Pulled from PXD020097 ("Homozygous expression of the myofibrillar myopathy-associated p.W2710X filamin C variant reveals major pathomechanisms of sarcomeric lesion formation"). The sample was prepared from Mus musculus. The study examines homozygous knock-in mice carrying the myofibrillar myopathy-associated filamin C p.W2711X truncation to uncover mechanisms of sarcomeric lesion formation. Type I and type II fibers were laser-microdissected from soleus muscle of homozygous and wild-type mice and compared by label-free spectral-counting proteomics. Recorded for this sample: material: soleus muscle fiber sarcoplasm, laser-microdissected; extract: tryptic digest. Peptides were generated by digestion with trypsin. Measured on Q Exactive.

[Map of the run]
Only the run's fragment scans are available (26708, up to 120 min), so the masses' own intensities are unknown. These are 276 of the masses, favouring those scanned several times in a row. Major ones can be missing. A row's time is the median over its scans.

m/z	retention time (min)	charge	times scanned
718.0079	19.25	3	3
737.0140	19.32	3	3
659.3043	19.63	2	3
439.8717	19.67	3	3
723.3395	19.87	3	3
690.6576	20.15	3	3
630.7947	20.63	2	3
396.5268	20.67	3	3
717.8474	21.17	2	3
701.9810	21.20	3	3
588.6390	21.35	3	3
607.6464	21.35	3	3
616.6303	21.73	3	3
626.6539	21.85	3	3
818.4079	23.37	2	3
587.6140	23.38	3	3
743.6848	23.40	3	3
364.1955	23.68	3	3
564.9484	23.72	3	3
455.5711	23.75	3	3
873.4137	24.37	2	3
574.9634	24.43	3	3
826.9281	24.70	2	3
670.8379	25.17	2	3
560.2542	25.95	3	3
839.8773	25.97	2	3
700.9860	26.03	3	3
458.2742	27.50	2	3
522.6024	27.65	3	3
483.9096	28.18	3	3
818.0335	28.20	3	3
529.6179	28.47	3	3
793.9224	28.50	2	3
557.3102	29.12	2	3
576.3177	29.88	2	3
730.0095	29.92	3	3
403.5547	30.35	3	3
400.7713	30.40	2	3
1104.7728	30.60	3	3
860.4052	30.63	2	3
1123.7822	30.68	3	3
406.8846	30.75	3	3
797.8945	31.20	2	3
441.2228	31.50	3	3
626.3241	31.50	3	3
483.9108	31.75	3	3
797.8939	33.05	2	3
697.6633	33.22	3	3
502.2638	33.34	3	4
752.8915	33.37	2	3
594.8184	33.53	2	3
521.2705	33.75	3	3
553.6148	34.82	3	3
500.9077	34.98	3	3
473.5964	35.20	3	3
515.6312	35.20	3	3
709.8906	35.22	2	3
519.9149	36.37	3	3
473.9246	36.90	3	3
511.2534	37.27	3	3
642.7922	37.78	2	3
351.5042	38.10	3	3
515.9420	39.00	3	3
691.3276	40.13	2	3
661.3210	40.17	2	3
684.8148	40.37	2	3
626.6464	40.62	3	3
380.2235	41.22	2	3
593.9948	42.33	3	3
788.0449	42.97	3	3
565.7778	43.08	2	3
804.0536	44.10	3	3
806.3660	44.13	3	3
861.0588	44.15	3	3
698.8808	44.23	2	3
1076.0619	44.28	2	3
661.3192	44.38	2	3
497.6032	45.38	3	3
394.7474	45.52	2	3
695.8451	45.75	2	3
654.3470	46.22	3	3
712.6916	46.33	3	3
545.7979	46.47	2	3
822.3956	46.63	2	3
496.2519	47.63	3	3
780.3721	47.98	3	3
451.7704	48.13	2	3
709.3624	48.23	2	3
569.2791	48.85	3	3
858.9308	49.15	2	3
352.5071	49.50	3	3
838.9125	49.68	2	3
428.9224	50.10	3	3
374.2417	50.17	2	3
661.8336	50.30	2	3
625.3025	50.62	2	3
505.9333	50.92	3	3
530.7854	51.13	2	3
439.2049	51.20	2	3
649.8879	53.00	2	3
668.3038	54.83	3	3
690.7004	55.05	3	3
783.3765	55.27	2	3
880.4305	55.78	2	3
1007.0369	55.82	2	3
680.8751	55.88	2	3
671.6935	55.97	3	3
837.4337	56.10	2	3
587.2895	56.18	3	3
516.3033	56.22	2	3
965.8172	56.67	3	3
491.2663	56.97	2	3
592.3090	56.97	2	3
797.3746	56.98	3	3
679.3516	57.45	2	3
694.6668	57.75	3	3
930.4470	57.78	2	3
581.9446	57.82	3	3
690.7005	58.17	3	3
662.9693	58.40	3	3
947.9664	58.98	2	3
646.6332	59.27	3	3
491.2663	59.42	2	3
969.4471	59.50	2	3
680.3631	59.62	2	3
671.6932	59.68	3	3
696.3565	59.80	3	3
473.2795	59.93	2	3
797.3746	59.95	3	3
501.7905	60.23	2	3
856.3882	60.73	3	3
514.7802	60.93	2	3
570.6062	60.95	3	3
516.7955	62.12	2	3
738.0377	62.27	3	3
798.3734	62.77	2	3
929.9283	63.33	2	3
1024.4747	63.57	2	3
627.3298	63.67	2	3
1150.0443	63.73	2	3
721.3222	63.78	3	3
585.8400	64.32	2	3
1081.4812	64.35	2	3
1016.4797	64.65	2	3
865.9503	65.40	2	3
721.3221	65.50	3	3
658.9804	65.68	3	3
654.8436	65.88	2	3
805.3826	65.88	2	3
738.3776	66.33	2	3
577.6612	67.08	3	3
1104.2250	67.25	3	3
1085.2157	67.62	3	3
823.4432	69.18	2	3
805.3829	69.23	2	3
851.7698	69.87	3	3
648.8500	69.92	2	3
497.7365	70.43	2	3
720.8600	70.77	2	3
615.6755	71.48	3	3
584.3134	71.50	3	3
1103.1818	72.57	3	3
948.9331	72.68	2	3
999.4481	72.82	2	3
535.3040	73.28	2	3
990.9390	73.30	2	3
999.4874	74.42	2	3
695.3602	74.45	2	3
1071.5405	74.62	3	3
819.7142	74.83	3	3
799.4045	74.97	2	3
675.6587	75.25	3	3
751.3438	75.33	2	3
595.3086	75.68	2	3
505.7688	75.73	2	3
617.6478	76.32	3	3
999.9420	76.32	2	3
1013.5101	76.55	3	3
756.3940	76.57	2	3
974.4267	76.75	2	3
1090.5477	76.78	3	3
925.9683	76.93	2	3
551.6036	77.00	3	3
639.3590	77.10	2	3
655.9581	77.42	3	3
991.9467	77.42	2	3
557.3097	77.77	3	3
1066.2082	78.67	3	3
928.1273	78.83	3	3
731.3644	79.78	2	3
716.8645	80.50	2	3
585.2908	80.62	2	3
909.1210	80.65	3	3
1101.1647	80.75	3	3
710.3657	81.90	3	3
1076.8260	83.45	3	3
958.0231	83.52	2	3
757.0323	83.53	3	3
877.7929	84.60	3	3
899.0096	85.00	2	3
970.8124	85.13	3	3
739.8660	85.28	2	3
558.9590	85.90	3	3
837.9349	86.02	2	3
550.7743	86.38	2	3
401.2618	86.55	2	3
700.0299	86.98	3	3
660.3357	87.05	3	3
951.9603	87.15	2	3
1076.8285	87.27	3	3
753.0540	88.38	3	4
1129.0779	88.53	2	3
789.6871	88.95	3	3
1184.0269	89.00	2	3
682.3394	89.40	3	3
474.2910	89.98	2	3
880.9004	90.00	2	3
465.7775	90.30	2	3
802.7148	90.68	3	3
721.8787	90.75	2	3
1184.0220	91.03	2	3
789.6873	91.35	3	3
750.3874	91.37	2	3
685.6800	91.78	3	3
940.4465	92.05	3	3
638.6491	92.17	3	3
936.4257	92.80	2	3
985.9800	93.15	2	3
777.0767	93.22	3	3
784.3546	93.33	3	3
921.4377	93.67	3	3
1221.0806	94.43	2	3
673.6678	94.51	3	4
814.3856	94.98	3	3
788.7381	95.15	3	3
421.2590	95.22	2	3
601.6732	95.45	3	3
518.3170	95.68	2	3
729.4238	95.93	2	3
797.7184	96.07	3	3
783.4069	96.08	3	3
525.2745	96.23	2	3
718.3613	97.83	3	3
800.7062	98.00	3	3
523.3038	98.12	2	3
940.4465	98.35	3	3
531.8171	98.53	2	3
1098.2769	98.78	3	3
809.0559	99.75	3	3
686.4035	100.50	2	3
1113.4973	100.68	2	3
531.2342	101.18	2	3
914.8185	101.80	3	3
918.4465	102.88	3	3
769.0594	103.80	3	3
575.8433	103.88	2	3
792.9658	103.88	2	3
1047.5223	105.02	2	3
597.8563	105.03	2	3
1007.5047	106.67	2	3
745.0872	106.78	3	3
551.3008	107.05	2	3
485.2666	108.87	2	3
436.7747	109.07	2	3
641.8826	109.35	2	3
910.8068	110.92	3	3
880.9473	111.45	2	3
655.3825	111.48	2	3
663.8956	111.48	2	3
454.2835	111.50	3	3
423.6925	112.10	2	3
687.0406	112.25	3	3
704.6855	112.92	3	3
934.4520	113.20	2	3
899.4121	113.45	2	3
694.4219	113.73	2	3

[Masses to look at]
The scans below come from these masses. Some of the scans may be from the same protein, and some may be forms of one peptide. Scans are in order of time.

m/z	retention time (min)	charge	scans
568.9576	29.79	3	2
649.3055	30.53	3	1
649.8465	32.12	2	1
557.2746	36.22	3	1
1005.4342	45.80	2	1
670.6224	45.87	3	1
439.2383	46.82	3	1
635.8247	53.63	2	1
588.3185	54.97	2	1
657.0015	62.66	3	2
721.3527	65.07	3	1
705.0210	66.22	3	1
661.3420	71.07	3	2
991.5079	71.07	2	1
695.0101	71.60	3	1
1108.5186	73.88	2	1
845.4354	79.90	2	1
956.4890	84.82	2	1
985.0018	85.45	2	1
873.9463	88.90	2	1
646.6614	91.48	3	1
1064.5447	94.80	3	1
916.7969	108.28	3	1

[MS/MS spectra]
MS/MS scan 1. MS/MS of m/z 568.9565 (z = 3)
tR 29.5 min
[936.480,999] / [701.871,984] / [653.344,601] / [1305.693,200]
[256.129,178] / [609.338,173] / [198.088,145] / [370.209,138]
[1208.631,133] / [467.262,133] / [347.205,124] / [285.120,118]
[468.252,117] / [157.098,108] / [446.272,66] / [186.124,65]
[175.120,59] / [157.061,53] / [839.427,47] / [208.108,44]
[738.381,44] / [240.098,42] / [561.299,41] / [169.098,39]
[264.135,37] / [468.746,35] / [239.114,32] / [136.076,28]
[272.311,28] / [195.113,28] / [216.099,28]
Ranked matches:
#1 AGSSPPSK(cam)PTEYVTAR (fairly confident)
Explained peaks: 136.076 imm Y, 175.120 y(1), 195.113 PP internal, 198.088 b(3)-H2O, 216.099 b(3), 285.120 b(4)-H2O, 347.205 y(3), 370.209 PSK(cam) internal, 446.272 y(4), 467.262 PPSK(cam) internal, 468.746 y(8)²⁺, 561.299 y(9)²⁺, 609.338 y(5), 653.344 y(11)²⁺, 701.871 y(12)²⁺, 738.381 y(6), 839.427 y(7), 936.480 y(8), 1208.631 y(10), 1305.693 y(11)

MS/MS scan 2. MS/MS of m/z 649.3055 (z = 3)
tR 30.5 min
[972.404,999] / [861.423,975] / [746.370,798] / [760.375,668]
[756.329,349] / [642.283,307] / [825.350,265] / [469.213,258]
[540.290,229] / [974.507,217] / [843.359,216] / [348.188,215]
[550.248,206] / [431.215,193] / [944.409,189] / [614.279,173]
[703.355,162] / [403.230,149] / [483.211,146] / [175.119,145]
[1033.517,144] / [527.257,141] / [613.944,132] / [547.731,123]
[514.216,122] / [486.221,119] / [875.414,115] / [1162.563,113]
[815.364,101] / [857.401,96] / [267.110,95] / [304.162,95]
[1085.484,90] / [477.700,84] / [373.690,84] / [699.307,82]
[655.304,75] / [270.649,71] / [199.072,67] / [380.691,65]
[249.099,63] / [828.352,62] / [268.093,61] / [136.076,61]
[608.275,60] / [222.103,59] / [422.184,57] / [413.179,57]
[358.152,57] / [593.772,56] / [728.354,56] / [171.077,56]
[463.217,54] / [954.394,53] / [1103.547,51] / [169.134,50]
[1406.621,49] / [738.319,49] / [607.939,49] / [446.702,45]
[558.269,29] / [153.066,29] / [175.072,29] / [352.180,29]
Ranked matches:
#1 (cam)-RPTDDGGSEITGYHVER (leaning)
Explained peaks: 136.076 imm Y, 175.119 y(1), 270.649 y(4)²⁺, 304.162 y(2), 352.180 y(5)²⁺, 358.152 GYH internal, 380.691 y(6)²⁺, 403.230 y(3), 413.179 b(8)-H2O²⁺, 422.184 b(8)²⁺, 431.215 y(7)²⁺, 477.700 b(9)-H2O²⁺, 527.257 b(4), 540.290 y(4), 593.772 b(11)²⁺, 642.283 b(5), 699.307 b(6), 703.355 y(5), 738.319 b(7)-H2O, 756.329 b(7), 760.375 y(6), 815.364 a(8), 825.350 b(8)-H2O, 843.359 b(8), 861.423 y(7), 944.409 a(9), 954.394 b(9)-H2O, 972.404 b(9), 974.507 y(8), 1085.484 b(10), 1103.547 y(9), 1406.621 b(13)

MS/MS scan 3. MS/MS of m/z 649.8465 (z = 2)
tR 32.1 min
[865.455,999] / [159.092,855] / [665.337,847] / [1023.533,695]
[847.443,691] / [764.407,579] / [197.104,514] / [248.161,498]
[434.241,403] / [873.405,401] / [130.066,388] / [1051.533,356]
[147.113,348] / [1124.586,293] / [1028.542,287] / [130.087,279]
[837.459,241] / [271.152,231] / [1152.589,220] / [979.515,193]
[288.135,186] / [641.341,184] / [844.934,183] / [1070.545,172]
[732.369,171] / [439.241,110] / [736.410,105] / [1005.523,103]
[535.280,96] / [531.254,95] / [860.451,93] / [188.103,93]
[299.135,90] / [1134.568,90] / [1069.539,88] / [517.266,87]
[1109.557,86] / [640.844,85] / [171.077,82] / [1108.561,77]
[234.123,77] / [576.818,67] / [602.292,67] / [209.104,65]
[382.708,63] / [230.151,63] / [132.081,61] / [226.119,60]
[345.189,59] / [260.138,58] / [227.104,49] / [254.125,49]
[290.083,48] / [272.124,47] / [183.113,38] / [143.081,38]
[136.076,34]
Ranked matches:
#1 (cam)-GRPAPEVTWTK (tentative)
Explained peaks: 130.087 y(1)-NH3, 147.113 y(1), 159.092 imm W, 227.104 PE internal, 230.151 y(2)-H2O, 248.161 y(2), 254.125 b(2)-NH3, 260.138 b(5)-NH3²⁺, 271.152 b(2), 288.135 TW internal, 382.708 b(7)²⁺, 434.241 y(3), 439.241 b(4), 517.266 b(9)-H2O²⁺, 640.844 precursor-H2O²⁺, 665.337 b(6), 736.410 a(7), 764.407 b(7), 837.459 a(8), 847.443 b(8)-H2O, 860.451 y(7), 865.455 b(8), 1023.533 a(9), 1028.542 y(9), 1051.533 b(9), 1124.586 a(10), 1134.568 b(10)-H2O, 1152.589 b(10)

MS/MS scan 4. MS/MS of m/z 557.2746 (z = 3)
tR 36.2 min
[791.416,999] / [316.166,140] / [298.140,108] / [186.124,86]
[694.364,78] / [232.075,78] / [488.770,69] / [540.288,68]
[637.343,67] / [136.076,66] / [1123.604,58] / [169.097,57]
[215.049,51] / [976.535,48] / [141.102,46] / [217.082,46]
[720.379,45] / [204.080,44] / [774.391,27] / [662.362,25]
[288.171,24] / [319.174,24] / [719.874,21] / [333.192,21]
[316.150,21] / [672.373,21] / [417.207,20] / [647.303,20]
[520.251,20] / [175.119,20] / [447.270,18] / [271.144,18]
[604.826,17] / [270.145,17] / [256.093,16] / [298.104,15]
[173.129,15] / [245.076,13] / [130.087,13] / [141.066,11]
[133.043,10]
Ranked matches:
#1 AC(cam)DTVFK(cam)PGPPGNPR (fairly confident)
Explained peaks: 133.043 imm C(cam), 175.119 y(1), 204.080 a(2), 217.082 DT internal, 232.075 b(2), 298.140 DTV-H2O internal, 316.150 DTV internal, 319.174 y(6)²⁺, 333.192 FK(cam) internal, 488.770 y(9)²⁺, 520.251 PGPPGN internal, 540.288 y(5), 637.343 y(6), 662.362 y(12)²⁺, 694.364 y(7), 719.874 y(13)²⁺, 774.391 y(8)-NH3, 791.416 y(8), 976.535 y(9), 1123.604 y(10)

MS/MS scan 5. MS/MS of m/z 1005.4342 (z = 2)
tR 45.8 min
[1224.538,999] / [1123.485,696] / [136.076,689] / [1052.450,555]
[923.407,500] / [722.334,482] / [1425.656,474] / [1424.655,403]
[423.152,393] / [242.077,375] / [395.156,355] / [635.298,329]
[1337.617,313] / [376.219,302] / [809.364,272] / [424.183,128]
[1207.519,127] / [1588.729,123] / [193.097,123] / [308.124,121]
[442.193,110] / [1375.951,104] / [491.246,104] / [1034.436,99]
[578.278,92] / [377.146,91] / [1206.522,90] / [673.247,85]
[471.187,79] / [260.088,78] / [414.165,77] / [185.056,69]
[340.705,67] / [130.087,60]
Ranked matches:
#1 DSGYYSLTAENSSGSDTQK (confident)
Explained peaks: 130.087 y(1)-NH3, 136.076 imm Y, 185.056 b(2)-H2O, 242.077 b(3)-H2O, 260.088 b(3), 308.124 SGY internal, 376.219 y(3), 395.156 a(4), 414.165 YYS internal, 423.152 b(4), 471.187 SGYY internal, 491.246 y(4), 578.278 y(5), 635.298 y(6), 673.247 b(6), 722.334 y(7), 809.364 y(8), 923.407 y(9), 1034.436 y(10)-H2O, 1052.450 y(10), 1123.485 y(11), 1206.522 y(12)-H2O, 1207.519 y(12)-NH3, 1224.538 y(12), 1337.617 y(13), 1424.655 y(14), 1425.656 y(14) isotope

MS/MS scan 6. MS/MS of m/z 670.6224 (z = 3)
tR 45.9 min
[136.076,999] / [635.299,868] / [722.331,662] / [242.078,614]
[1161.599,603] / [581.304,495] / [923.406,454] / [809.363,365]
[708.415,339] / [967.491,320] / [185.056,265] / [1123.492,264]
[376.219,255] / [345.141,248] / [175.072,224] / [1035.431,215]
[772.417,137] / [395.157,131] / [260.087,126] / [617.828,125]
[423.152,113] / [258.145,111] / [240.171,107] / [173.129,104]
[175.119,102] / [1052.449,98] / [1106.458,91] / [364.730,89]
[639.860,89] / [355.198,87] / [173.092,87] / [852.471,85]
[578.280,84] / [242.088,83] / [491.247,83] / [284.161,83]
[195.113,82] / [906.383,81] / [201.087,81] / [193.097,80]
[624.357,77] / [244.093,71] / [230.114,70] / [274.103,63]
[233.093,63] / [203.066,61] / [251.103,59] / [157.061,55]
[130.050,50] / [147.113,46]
Same neutral mass as scan 5, in a different charge state and at about the same time. The peaks in common include that scan's y(4), y(5), y(6), y(7), y(8), y(9), y(10) and y(11).
Ranked matches:
#1 DSGYYSLTAENSSGSDTQK (confident)
Explained peaks: 136.076 imm Y, 147.113 y(1), 173.092 TA internal, 175.072 a(2), 185.056 b(2)-H2O, 201.087 AE internal, 203.066 b(2), 230.114 TQ internal, 233.093 YS-H2O internal, 242.078 b(3)-H2O, 244.093 EN internal, 251.103 YS internal, 258.145 y(2)-NH3, 260.087 b(3), 345.141 DTQ internal, 376.219 y(3), 395.157 a(4), 423.152 b(4), 491.247 y(4), 578.280 y(5), 635.299 y(6), 722.331 y(7), 809.363 y(8), 906.383 y(9)-NH3, 923.406 y(9), 1035.431 y(10)-NH3, 1052.449 y(10), 1106.458 y(11)-NH3, 1123.492 y(11)

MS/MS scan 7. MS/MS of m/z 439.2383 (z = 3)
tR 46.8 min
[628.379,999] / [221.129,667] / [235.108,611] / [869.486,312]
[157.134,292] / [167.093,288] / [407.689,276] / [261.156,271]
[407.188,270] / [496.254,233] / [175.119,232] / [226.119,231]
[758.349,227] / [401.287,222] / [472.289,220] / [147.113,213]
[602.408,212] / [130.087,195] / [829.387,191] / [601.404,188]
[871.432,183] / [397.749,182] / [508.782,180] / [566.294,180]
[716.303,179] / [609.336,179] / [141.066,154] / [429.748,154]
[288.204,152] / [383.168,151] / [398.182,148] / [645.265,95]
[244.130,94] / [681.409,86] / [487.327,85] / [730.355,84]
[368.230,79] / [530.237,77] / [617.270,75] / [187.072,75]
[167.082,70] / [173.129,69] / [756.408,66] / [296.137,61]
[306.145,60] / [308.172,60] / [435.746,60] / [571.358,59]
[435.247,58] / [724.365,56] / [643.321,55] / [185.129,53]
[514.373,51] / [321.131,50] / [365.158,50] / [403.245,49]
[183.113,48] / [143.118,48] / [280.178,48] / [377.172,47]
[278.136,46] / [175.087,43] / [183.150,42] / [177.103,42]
Ranked matches:
#1 IADFSTH(cam)LINK (fairly confident)
Explained peaks: 130.087 y(1)-NH3, 147.113 y(1), 157.134 a(2), 185.129 b(2), 244.130 y(2)-NH3, 261.156 y(2), 365.158 STH(cam)-H2O internal, 383.168 STH(cam) internal, 435.247 y(7)²⁺, 435.746 y(7)²⁺ isotope, 487.327 y(4), 496.254 STH(cam)L internal, 508.782 y(8)²⁺, 530.237 FSTH(cam) internal, 566.294 y(9)²⁺, 681.409 y(5), 829.387 b(7), 869.486 y(7)

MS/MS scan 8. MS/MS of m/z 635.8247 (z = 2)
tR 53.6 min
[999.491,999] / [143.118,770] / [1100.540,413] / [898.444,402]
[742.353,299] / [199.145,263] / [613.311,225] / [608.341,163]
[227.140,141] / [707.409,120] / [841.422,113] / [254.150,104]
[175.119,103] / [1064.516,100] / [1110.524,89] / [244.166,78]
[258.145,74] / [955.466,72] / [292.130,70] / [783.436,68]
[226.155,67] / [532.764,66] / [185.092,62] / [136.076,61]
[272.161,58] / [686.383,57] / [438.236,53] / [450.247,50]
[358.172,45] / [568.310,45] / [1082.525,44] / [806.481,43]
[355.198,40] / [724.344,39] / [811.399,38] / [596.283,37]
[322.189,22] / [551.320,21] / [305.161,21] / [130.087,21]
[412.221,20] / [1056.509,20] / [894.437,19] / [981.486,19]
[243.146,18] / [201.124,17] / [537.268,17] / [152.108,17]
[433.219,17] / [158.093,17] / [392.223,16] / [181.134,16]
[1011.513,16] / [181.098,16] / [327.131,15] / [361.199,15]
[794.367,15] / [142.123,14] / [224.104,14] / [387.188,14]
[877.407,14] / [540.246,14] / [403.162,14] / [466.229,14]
Ranked matches: not identified

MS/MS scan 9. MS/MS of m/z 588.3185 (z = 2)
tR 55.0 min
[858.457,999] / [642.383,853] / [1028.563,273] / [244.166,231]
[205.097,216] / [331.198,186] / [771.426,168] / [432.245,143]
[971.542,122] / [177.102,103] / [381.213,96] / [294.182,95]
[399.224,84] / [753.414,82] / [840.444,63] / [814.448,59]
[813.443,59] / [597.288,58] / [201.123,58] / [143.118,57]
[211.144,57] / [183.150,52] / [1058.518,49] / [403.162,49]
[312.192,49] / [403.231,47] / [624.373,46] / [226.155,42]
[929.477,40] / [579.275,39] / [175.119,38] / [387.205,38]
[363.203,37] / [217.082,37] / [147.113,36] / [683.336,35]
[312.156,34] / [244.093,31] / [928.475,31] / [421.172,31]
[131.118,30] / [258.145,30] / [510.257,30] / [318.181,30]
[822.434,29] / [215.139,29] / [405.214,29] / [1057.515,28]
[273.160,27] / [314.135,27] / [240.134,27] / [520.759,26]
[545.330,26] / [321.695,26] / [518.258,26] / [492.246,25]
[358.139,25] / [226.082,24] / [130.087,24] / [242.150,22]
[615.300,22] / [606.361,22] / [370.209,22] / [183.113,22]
Ranked matches:
#1 FGISEPLTSPK (confident)
Explained peaks: 130.087 y(1)-NH3, 147.113 y(1), 177.102 a(2), 183.113 IS-H2O internal, 183.150 PL-CO internal, 201.123 IS internal, 205.097 b(2), 211.144 PL internal, 215.139 LT internal, 217.082 SE internal, 226.155 y(2)-H2O, 240.134 GIS-H2O internal, 244.166 y(2), 258.145 GIS internal, 294.182 PLT-H2O internal, 312.192 PLT internal, 314.135 SEP internal, 318.181 b(3), 321.695 y(6)²⁺, 331.198 y(3), 387.205 b(4)-H2O, 399.224 PLTS internal, 405.214 b(4), 432.245 y(4), 545.330 y(5), 624.373 y(6)-H2O, 642.383 y(6), 753.414 y(7)-H2O, 771.426 y(7), 840.444 y(8)-H2O, 858.457 y(8), 971.542 y(9), 1028.563 y(10)

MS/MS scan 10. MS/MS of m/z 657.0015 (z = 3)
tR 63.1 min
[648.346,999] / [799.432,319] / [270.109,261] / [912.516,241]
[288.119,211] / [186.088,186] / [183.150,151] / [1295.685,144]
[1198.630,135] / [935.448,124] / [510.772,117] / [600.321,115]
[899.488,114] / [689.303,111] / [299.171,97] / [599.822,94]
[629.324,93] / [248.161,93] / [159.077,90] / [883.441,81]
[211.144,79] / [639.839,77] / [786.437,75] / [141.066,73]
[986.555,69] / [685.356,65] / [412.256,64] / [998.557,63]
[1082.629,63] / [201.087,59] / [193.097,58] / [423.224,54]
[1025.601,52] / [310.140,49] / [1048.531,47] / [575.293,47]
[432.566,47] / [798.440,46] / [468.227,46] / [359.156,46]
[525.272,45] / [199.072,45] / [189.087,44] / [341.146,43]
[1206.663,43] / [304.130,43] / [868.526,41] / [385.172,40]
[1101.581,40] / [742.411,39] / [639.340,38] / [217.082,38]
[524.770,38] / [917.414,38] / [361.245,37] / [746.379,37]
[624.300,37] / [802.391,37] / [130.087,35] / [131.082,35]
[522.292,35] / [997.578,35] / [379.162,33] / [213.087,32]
Ranked matches: no confident match

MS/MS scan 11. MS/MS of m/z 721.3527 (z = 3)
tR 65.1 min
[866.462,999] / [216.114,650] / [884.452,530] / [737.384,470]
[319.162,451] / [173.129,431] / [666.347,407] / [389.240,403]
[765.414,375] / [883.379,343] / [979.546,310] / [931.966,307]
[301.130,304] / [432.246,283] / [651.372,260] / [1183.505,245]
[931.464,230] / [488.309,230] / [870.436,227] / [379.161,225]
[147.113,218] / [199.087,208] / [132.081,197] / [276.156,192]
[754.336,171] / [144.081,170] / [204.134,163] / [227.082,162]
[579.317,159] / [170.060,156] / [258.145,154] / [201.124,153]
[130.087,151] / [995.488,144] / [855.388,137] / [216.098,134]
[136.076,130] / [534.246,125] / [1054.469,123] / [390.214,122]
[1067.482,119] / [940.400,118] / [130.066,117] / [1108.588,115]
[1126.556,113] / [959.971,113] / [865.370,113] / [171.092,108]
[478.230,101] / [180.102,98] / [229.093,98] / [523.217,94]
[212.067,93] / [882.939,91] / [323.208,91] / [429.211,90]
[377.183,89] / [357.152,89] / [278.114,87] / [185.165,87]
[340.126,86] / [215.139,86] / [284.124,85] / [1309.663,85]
Ranked matches:
#1 (cam)-WGPPKDDGGSEITNYVLEK (fairly confident)
Explained peaks: 130.087 y(1)-NH3, 136.076 imm Y, 147.113 y(1), 215.139 IT internal, 216.098 TN internal, 216.114 a(1), 258.145 y(2)-H2O, 276.156 y(2), 278.114 NY internal, 301.130 b(2), 323.208 PPK internal, 377.183 NYV internal, 379.161 TNY internal, 389.240 y(3), 478.230 TNYV internal, 488.309 y(4), 651.372 y(5), 765.414 y(6), 866.462 y(7), 882.939 y(16)²⁺, 931.464 y(17)²⁺, 931.966 y(17)²⁺ isotope, 959.971 y(18)²⁺, 979.546 y(8), 1054.469 b(10), 1108.588 y(9), 1183.505 b(11), 1309.663 y(12)

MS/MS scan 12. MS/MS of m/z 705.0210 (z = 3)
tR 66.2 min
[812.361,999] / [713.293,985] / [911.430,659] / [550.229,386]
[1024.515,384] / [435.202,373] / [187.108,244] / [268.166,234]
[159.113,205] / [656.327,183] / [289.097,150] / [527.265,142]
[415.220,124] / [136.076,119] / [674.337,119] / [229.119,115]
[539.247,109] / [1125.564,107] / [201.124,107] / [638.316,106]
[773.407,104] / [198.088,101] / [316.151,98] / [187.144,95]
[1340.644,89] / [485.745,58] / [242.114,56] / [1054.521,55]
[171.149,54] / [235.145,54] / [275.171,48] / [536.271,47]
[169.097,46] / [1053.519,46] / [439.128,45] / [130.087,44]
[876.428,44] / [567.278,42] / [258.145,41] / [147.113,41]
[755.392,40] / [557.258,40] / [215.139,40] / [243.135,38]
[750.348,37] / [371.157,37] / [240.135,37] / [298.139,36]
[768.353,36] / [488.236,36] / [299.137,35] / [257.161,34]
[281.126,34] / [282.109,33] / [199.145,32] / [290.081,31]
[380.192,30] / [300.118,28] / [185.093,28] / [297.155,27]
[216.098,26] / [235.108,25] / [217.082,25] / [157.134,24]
Ranked matches:
#1 VSVESTAVNTTLVVYDC(cam)QK (confident)
Explained peaks: 130.087 y(1)-NH3, 136.076 imm Y, 147.113 y(1), 159.113 a(2), 169.097 b(2)-H2O, 171.149 VV-CO internal, 187.108 b(2), 187.144 TL-CO internal, 198.088 NT-H2O internal, 199.145 VV internal, 201.124 VE-CO internal, 215.139 TL internal, 216.098 NT internal, 217.082 ES internal, 229.119 VE internal, 257.161 y(2)-H2O, 258.145 y(2)-NH3, 268.166 b(3)-H2O, 275.171 y(2), 289.097 C(cam)Q internal, 298.139 SVE-H2O internal, 316.151 SVE internal, 415.220 b(4), 435.202 y(3), 439.128 YDC(cam) internal, 550.229 y(4), 656.327 b(7)-H2O, 674.337 b(7), 713.293 y(5), 755.392 b(8)-H2O, 773.407 b(8), 812.361 y(6), 911.430 y(7), 1024.515 y(8), 1125.564 y(9), 1340.644 y(11)

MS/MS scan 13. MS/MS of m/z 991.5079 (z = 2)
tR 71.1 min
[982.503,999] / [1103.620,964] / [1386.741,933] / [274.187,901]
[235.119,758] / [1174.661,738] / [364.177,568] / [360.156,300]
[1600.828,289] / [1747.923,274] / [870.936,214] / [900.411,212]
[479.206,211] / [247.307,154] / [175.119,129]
Ranked matches:
#1 HPFDVPDAPPPPNIVDVR (fairly confident)
Explained peaks: 175.119 y(1), 235.119 b(2), 274.187 y(2), 360.156 PFD internal, 364.177 b(3)-H2O, 479.206 b(4)-H2O, 982.503 precursor-H2O²⁺, 1103.620 y(10), 1174.661 y(11), 1386.741 y(13), 1600.828 y(15)

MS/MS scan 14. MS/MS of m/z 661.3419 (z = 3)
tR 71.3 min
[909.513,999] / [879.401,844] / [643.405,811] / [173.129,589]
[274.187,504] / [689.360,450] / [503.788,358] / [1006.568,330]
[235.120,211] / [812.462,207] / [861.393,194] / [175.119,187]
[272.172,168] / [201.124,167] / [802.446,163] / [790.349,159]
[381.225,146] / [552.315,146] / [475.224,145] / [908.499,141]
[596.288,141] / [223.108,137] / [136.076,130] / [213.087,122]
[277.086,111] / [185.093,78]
Same neutral mass as scan 13, in a different charge state and at about the same time. The peaks in common include that scan's b(2), y(1) and y(2).
Ranked matches:
#1 HPFDVPDAPPPPNIVDVR (fairly confident)
Explained peaks: 175.119 y(1), 185.093 PD-CO internal, 213.087 PD internal, 235.120 b(2), 274.187 y(2), 503.788 y(9)²⁺, 552.315 y(10)²⁺, 596.288 b(5), 790.349 b(7)-H2O, 812.462 y(7), 861.393 b(8)-H2O, 879.401 b(8), 909.513 y(8), 1006.568 y(9)

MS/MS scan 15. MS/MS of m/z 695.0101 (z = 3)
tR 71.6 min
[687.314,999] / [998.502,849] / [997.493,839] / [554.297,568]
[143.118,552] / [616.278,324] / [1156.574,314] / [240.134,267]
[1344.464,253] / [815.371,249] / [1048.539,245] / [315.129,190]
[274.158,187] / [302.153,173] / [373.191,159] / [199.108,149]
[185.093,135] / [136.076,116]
Ranked matches:
#1 (cam)-IMAENAAGISAPSATSPFYK (tentative)
Explained peaks: 136.076 imm Y, 143.118 a(1), 185.093 PS internal, 274.158 a(2), 302.153 b(2), 315.129 AEN internal, 373.191 b(3), 554.297 y(4), 616.278 b(5), 687.314 b(6), 815.371 b(8), 997.493 y(9), 998.502 y(9) isotope

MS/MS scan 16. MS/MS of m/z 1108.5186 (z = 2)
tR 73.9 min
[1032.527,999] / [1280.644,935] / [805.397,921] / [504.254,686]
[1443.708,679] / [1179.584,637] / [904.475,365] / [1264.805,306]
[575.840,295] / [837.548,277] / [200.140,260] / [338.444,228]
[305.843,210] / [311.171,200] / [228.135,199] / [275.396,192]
Ranked matches:
#1 NLTEGEEYTFQVMAVNSAGR (fairly confident)
Explained peaks: 200.140 a(2), 228.135 b(2), 311.171 b(3)-H2O, 504.254 y(5), 805.397 y(8), 904.475 y(9), 1032.527 y(10), 1280.644 y(12), 1443.708 y(13)

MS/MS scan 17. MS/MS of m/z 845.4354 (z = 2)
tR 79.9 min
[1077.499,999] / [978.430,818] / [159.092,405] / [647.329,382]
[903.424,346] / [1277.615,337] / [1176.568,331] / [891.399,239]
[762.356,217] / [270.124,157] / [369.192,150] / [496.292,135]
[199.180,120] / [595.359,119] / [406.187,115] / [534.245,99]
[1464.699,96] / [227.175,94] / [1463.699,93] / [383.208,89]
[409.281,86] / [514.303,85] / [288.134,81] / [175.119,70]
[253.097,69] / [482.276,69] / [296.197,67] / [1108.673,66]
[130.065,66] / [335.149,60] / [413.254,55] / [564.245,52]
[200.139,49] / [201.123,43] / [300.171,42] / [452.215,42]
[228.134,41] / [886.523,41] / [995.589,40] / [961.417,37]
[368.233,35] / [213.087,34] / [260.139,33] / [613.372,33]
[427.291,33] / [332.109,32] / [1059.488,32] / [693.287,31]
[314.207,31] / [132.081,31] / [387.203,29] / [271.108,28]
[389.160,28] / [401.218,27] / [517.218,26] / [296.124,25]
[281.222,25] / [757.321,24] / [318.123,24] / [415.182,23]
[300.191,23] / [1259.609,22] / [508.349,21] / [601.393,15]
Ranked matches:
#1 LLWTVVSEDIQAC(cam)R (confident)
Explained peaks: 159.092 imm W, 175.119 y(1), 199.180 a(2), 201.123 TV internal, 227.175 b(2), 260.139 WT-CO internal, 270.124 WT-H2O internal, 288.134 WT internal, 300.171 LW internal, 300.191 TVV internal, 318.123 y(2)-NH3, 332.109 SED internal, 335.149 y(2), 369.192 WTV-H2O internal, 383.208 LWT-H2O internal, 387.203 WTV internal, 389.160 y(3)-NH3, 401.218 LWT internal, 406.187 y(3), 413.254 b(3), 496.292 b(4)-H2O, 514.303 b(4), 517.218 y(4)-NH3, 534.245 y(4), 595.359 b(5)-H2O, 613.372 b(5), 647.329 y(5), 762.356 y(6), 891.399 y(7), 978.430 y(8), 1059.488 y(9)-H2O, 1077.499 y(9), 1176.568 y(10), 1259.609 y(11)-H2O, 1277.615 y(11), 1463.699 y(12), 1464.699 y(12) isotope

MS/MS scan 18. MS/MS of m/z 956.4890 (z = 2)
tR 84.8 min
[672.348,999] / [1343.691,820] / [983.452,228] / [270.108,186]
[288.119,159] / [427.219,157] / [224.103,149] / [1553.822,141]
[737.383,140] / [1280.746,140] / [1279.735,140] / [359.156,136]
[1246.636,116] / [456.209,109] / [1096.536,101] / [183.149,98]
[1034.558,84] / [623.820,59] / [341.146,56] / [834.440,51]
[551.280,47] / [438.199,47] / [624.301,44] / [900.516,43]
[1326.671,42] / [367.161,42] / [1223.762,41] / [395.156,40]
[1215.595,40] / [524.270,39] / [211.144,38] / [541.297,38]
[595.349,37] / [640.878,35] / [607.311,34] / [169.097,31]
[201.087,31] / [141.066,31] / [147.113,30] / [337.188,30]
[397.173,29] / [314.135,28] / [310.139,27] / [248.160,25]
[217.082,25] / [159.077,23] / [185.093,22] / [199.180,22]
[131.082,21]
Ranked matches:
#1 ASEAPLPPDSLNIMDITK (confident)
Explained peaks: 131.082 a(2), 141.066 b(2)-H2O, 147.113 y(1), 159.077 b(2), 169.097 AP internal, 183.149 PL-CO internal, 201.087 EA internal, 211.144 PL internal, 217.082 SE internal, 248.160 y(2), 270.108 b(3)-H2O, 288.119 b(3), 310.139 PPD internal, 341.146 b(4)-H2O, 359.156 b(4), 397.173 PPDS internal, 438.199 b(5)-H2O, 456.209 b(5), 551.280 b(6)-H2O, 607.311 y(5), 623.820 y(11)²⁺, 624.301 PPDSLN internal, 672.348 y(12)²⁺, 834.440 y(7), 1034.558 y(9), 1246.636 y(11), 1326.671 y(12)-NH3, 1343.691 y(12), 1553.822 y(14)

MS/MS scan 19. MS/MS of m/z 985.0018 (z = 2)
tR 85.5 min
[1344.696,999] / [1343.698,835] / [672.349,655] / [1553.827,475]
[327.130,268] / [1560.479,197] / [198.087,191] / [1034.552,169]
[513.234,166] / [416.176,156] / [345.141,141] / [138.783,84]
Ranked matches:
#1 (cam)-ASEAPLPPDSLNIMDITK (tentative)
Explained peaks: 198.087 b(2)-H2O, 327.130 b(3)-H2O, 345.141 b(3), 416.176 b(4), 513.234 b(5), 672.349 y(12)²⁺, 1034.552 y(9), 1343.698 y(12), 1344.696 b(13)-H2O, 1553.827 y(14)

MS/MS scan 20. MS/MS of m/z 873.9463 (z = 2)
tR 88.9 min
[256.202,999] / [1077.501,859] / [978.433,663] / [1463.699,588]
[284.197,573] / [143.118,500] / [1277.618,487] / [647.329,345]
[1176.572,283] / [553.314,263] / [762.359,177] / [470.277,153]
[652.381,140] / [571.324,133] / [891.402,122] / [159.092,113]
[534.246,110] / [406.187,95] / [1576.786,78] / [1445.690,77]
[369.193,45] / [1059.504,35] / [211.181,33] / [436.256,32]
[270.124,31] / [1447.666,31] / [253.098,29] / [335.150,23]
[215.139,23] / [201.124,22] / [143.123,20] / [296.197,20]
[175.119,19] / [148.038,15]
Relative to scan 17, the neutral mass is about 57.02 Da heavier. Shared peaks include scan 17's y(5), y(6), y(7), y(8), y(9), y(10), y(11) and y(12). Moved by the same mass: that scan's b(2) to 284.197, b(3) to 470.277, b(4) to 571.324.
Ranked matches:
#1 (cam)-LLWTVVSEDIQAC(cam)R (fairly confident)
Explained peaks: 143.118 a(1), 159.092 imm W, 175.119 y(1), 201.124 TV internal, 256.202 a(2), 284.197 b(2), 335.150 y(2), 406.187 y(3), 470.277 b(3), 534.246 y(4), 553.314 b(4)-H2O, 571.324 b(4), 647.329 y(5), 652.381 b(5)-H2O, 762.359 y(6), 891.402 y(7), 978.433 y(8), 1077.501 y(9), 1176.572 y(10), 1277.618 y(11), 1445.690 y(12)-H2O, 1463.699 y(12), 1576.786 y(13)

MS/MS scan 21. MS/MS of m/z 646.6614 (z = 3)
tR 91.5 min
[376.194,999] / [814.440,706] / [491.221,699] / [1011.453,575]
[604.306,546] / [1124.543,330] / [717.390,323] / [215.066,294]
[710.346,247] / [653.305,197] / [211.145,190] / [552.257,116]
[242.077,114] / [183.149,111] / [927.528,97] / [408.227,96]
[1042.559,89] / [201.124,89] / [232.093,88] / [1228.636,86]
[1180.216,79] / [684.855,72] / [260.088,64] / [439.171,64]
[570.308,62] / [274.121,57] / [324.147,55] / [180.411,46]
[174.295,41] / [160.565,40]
Ranked matches:
#1 (cam)-DSVTLHWDLPLIDGGSR (leaning)
#2 D(cam)SVTLHWDLPLIDGGSR (doubtful)
Explained peaks (top candidate): 183.149 LP-CO internal, 201.124 VT internal, 211.145 LP internal, 232.093 a(2), 242.077 b(2)-H2O, 260.088 b(2), 324.147 HW internal, 376.194 y(4), 439.171 HWD internal, 491.221 y(5), 552.257 LHWD internal, 604.306 y(6), 710.346 b(6), 717.390 y(7), 814.440 y(8), 927.528 y(9), 1011.453 b(8), 1042.559 y(10), 1124.543 b(9), 1228.636 y(11)

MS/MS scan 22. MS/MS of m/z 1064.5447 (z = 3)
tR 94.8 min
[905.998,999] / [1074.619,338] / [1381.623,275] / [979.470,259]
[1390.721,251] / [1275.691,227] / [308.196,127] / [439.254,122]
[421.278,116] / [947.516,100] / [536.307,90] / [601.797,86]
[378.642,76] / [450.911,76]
Ranked matches:
#1 EVSKDSAYVTWDPPIIDGGSPIINYVVEK (tentative)
Explained peaks: 308.196 PPI internal, 421.278 PPII internal, 439.254 PIID internal, 536.307 PPIID internal, 905.998 y(17)²⁺, 979.470 b(9), 1074.619 y(9), 1275.691 y(12), 1381.623 b(12), 1390.721 y(13)

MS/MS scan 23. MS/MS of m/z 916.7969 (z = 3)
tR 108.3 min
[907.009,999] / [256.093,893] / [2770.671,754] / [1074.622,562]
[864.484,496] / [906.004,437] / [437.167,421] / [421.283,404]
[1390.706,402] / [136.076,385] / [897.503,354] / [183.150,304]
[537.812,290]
Ranked matches:
#1 DSAYVTWDPPIIDGGSPIINYVVEK (tentative)
Explained peaks: 136.076 imm Y, 256.093 b(3)-H2O, 421.283 PPII internal, 437.167 b(4), 537.812 y(9)²⁺, 864.484 y(7), 906.004 y(17)²⁺, 1074.622 y(9), 1390.706 y(13)

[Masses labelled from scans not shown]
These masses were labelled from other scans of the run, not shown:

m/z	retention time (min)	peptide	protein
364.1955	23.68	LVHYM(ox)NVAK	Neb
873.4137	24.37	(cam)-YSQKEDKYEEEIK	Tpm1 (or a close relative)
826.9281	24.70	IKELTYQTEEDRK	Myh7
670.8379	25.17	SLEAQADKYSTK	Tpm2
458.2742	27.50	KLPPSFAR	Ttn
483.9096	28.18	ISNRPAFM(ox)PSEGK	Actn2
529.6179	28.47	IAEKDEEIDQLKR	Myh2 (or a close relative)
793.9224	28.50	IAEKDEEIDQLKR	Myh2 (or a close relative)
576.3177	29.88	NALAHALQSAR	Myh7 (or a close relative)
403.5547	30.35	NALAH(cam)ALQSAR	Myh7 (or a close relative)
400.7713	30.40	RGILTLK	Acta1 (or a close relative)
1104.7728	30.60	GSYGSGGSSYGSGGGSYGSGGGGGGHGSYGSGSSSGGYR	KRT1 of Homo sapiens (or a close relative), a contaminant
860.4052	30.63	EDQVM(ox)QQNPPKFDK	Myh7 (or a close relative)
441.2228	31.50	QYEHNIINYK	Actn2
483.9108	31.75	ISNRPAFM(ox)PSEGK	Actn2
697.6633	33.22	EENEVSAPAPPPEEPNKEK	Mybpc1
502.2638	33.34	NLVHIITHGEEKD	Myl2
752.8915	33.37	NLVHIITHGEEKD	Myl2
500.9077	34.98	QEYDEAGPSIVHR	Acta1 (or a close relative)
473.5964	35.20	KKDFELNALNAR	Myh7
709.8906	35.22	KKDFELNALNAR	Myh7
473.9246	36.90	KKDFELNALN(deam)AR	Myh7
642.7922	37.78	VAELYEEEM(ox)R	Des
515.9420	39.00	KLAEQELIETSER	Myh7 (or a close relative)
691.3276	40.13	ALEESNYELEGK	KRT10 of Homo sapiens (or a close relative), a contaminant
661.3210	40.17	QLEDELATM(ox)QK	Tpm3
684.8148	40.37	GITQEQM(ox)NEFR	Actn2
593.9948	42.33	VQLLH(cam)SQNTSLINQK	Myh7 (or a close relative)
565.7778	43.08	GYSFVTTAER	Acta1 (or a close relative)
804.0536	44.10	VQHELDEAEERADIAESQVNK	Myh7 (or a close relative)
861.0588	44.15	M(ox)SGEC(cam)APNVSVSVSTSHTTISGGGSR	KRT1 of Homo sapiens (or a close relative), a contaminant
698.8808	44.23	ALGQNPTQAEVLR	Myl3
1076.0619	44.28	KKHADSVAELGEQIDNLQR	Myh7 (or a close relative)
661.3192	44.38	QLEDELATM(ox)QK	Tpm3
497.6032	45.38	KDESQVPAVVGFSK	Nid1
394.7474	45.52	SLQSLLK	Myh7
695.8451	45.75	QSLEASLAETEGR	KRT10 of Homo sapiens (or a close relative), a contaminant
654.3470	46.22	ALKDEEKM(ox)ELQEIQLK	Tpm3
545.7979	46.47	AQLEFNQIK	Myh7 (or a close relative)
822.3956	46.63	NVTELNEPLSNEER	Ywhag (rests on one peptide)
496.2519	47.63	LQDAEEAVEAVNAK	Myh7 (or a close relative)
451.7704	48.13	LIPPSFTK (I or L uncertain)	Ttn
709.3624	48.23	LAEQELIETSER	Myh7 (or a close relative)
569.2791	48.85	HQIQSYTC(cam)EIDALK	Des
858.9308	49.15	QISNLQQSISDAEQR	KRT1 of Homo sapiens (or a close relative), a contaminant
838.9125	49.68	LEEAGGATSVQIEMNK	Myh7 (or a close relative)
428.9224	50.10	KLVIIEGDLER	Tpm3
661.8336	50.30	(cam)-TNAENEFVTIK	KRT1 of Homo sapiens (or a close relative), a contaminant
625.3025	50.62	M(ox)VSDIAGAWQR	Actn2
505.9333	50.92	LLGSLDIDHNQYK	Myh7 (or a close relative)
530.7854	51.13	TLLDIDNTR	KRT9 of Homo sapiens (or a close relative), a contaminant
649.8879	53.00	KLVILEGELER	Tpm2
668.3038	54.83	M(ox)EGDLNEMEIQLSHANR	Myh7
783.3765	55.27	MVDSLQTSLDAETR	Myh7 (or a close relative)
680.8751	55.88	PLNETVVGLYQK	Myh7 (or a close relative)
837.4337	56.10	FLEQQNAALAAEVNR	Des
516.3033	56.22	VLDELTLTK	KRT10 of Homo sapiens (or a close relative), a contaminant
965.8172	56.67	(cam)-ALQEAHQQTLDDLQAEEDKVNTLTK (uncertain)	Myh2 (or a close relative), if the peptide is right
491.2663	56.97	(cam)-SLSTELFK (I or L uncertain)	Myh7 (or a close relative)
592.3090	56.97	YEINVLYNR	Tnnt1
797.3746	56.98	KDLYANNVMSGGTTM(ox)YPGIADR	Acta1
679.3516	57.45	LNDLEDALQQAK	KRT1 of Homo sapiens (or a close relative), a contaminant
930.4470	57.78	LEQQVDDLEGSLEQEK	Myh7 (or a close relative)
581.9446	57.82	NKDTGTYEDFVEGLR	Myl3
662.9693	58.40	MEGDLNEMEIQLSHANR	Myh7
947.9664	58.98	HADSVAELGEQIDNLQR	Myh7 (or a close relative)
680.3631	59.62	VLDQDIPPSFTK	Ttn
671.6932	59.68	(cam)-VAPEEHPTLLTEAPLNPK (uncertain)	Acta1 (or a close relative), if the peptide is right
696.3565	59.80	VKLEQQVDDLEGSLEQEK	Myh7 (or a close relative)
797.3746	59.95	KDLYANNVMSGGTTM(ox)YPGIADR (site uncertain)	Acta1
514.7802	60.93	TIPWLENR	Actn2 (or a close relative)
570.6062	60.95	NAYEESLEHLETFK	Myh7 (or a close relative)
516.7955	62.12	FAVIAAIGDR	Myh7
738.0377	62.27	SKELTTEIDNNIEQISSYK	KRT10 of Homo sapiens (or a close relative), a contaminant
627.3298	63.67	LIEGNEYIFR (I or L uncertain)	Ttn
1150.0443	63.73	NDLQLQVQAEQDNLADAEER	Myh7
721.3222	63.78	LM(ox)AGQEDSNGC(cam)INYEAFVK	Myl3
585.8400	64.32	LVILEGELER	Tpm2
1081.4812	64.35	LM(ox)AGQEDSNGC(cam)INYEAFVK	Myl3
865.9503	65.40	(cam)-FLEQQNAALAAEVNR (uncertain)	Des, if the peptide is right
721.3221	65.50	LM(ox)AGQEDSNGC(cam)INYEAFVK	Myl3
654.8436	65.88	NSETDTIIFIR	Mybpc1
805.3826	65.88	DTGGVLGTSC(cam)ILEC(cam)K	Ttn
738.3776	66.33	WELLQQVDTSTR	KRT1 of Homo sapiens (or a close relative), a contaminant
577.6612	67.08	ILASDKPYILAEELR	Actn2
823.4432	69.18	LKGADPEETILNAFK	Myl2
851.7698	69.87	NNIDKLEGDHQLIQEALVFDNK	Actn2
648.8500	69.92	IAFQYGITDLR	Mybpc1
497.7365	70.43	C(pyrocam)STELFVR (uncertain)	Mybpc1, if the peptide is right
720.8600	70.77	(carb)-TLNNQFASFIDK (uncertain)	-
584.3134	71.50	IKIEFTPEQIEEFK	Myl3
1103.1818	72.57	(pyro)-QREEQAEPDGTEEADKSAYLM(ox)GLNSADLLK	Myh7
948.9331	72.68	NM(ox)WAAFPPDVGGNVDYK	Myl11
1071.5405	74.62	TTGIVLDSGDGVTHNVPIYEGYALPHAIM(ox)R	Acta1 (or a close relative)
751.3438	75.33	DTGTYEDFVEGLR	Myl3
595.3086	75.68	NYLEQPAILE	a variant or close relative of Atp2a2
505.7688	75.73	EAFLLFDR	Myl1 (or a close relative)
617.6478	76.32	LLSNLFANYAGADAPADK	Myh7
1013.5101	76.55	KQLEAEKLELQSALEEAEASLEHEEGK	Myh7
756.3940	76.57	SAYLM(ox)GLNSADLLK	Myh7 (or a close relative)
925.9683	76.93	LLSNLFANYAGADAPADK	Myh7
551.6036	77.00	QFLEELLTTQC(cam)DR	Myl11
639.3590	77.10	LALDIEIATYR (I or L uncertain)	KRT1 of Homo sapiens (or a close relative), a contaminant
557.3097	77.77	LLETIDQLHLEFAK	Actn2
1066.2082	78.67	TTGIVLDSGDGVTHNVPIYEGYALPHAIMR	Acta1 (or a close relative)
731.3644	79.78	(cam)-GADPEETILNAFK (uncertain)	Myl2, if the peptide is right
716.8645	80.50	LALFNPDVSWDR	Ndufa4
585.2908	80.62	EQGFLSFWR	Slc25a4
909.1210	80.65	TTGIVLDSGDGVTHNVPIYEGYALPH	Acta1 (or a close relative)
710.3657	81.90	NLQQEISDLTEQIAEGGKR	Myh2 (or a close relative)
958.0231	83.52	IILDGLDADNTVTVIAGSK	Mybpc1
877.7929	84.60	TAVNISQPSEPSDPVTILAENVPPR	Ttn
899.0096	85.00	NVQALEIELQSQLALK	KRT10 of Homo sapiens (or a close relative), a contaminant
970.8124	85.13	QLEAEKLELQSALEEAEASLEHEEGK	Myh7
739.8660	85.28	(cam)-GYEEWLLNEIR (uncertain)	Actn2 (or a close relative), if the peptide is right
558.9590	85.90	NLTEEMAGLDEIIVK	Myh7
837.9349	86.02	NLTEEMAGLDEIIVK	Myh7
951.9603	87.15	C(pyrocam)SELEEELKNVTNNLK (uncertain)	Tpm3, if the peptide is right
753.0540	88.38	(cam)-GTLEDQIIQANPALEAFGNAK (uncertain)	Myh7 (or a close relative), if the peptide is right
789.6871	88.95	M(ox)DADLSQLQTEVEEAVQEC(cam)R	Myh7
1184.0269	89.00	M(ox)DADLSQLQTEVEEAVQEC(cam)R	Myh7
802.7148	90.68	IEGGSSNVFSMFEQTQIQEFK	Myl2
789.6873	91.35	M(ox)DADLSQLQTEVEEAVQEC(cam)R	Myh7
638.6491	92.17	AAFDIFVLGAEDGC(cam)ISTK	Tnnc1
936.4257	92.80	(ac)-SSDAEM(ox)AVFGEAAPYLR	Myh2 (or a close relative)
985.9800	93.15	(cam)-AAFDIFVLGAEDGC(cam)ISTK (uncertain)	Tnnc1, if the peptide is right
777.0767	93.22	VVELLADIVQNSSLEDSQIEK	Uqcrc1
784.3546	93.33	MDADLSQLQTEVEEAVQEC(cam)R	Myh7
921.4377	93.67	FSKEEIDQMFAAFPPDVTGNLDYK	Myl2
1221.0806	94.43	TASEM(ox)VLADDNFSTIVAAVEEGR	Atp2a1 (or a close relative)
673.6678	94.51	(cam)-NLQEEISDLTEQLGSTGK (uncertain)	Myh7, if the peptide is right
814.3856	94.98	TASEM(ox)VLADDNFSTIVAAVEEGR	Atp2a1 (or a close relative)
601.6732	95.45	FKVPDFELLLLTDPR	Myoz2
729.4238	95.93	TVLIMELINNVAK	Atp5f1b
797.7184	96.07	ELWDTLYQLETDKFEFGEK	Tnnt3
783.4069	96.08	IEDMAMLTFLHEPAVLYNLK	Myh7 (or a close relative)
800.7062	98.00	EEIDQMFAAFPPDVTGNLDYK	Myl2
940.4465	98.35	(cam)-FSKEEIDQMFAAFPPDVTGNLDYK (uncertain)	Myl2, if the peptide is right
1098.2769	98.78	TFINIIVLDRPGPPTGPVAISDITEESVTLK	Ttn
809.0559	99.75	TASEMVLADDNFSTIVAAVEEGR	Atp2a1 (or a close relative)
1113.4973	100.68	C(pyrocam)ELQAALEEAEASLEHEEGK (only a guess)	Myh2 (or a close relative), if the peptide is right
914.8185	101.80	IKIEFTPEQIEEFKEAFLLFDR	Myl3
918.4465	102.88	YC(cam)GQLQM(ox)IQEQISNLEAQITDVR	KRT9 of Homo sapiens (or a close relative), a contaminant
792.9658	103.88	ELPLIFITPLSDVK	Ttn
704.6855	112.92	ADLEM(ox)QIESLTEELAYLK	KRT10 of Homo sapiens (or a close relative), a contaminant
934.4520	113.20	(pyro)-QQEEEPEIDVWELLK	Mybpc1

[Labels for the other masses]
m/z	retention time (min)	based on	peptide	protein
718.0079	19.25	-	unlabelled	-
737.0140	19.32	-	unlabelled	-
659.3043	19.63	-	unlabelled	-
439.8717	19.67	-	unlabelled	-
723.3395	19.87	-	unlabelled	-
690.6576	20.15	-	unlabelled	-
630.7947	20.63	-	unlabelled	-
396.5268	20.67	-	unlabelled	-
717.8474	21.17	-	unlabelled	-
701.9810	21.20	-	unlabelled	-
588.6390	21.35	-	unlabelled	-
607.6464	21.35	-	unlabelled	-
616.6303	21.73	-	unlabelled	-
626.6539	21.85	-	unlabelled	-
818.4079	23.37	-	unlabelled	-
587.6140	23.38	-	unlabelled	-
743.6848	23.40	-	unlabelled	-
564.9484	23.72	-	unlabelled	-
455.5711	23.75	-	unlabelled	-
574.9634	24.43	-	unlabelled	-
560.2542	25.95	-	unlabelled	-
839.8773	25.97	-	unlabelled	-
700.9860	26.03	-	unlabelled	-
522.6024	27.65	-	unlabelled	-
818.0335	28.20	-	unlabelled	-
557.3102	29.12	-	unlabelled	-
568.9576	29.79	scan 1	AGSSPPSK(cam)PTEYVTAR	Ttn
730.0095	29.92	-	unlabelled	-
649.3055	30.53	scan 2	(cam)-RPTDDGGSEITGYHVER (uncertain)	Ttn, if the peptide is right
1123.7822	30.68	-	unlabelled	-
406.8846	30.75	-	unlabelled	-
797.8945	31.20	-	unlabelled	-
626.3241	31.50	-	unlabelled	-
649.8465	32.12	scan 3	(cam)-GRPAPEVTWTK (only a guess)	Ttn, if the peptide is right
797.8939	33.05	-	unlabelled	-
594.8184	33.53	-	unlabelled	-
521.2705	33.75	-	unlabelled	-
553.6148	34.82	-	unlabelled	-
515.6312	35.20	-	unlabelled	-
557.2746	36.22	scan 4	AC(cam)DTVFK(cam)PGPPGNPR	Ttn
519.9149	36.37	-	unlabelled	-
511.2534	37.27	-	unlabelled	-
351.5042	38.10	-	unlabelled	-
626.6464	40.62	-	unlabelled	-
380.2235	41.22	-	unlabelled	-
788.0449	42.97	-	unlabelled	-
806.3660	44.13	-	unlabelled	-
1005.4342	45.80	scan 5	DSGYYSLTAENSSGSDTQK	Ttn
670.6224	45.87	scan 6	DSGYYSLTAENSSGSDTQK	Ttn
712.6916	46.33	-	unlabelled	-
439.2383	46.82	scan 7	IADFSTH(cam)LINK	Ttn
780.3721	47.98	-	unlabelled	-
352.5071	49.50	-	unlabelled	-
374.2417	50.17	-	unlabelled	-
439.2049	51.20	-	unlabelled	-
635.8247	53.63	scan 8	unlabelled	-
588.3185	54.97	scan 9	FGISEPLTSPK	Ttn
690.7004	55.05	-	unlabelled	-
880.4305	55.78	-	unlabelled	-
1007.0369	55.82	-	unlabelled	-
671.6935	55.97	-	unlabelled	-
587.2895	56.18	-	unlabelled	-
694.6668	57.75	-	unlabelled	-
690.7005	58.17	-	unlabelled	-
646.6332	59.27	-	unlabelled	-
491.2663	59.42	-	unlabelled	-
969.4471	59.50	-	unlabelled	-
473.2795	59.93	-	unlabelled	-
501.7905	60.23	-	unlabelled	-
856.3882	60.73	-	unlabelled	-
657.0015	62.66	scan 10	unlabelled	-
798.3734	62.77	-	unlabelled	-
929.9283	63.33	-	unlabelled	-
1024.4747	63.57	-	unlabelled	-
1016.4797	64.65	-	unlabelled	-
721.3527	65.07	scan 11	(cam)-WGPPKDDGGSEITNYVLEK	Ttn
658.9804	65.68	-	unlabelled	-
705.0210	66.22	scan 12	VSVESTAVNTTLVVYDC(cam)QK	Ttn
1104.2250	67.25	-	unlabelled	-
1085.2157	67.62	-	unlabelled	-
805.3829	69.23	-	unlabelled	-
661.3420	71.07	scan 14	HPFDVPDAPPPPNIVDVR	Ttn
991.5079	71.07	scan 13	HPFDVPDAPPPPNIVDVR	Ttn
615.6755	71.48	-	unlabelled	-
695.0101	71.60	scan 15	(cam)-IMAENAAGISAPSATSPFYK (only a guess)	Ttn, if the peptide is right
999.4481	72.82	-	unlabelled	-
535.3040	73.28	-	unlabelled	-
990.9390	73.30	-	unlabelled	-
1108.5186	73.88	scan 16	NLTEGEEYTFQVMAVNSAGR	Ttn
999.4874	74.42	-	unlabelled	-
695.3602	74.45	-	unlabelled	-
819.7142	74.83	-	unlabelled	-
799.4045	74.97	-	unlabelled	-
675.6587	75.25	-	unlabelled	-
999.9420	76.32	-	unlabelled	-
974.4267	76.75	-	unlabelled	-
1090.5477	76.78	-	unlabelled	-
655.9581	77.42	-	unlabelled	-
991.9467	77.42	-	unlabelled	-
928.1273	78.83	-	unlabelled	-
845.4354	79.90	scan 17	LLWTVVSEDIQAC(cam)R	Ttn
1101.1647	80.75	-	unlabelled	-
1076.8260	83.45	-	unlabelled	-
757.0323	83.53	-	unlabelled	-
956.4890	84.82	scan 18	ASEAPLPPDSLNIMDITK	Ttn
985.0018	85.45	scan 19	(cam)-ASEAPLPPDSLNIMDITK (only a guess)	Ttn, if the peptide is right
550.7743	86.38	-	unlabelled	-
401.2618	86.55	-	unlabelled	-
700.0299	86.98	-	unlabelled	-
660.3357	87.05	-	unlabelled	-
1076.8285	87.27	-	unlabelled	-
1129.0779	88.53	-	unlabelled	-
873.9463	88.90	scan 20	(cam)-LLWTVVSEDIQAC(cam)R	Ttn
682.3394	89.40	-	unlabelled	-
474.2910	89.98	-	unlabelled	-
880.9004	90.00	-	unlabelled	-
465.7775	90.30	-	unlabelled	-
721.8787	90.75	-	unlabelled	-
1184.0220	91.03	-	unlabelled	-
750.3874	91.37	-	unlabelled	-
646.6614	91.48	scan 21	(cam)-DSVTLHWDLPLIDGGSR (uncertain)	Ttn, if the peptide is right
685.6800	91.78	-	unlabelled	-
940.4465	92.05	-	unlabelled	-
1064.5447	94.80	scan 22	EVSKDSAYVTWDPPIIDGGSPIINYVVEK (uncertain)	Ttn, if the peptide is right
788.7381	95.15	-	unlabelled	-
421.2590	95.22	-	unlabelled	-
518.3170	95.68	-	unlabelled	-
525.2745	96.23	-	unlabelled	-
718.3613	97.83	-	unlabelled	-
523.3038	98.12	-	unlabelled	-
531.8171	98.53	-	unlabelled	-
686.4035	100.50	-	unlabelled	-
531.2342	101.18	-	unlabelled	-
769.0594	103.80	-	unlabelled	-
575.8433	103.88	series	probably an ethoxylated polymer, in a series with steps of C2H4O	-
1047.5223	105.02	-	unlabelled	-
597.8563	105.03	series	probably an ethoxylated polymer, in a series with steps of C2H4O	-
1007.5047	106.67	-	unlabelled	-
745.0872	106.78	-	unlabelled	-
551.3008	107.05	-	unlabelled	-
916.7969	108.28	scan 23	DSAYVTWDPPIIDGGSPIINYVVEK (uncertain)	Ttn, if the peptide is right
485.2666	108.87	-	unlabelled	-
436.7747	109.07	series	probably an ethoxylated polymer, in a series with steps of C2H4O	-
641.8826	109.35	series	probably an ethoxylated polymer, in a series with steps of C2H4O	-
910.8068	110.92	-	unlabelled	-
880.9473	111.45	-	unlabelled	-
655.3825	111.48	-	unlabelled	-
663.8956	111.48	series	probably an ethoxylated polymer, in a series with steps of C2H4O	-
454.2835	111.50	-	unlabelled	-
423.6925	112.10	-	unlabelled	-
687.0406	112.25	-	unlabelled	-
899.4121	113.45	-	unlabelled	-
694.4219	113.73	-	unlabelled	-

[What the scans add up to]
- Scans 1, 4, 5, 6, 7, 9, 11, 12, 13, 14, 16, 17, 18 and 20: 11 peptides of Titin (Ttn, A2ASS6). These scans cover residues 20754-20772, 20861-20871, 20961-20976, 21818-21836, 21886-21904, 21960-21977, 22306-22319, 22750-22767, 22815-22834, 23301-23311 and 23538-23552 of its 35213 residues. Scans 2, 3, 15, 19, 21, 22 and 23 may belong here too.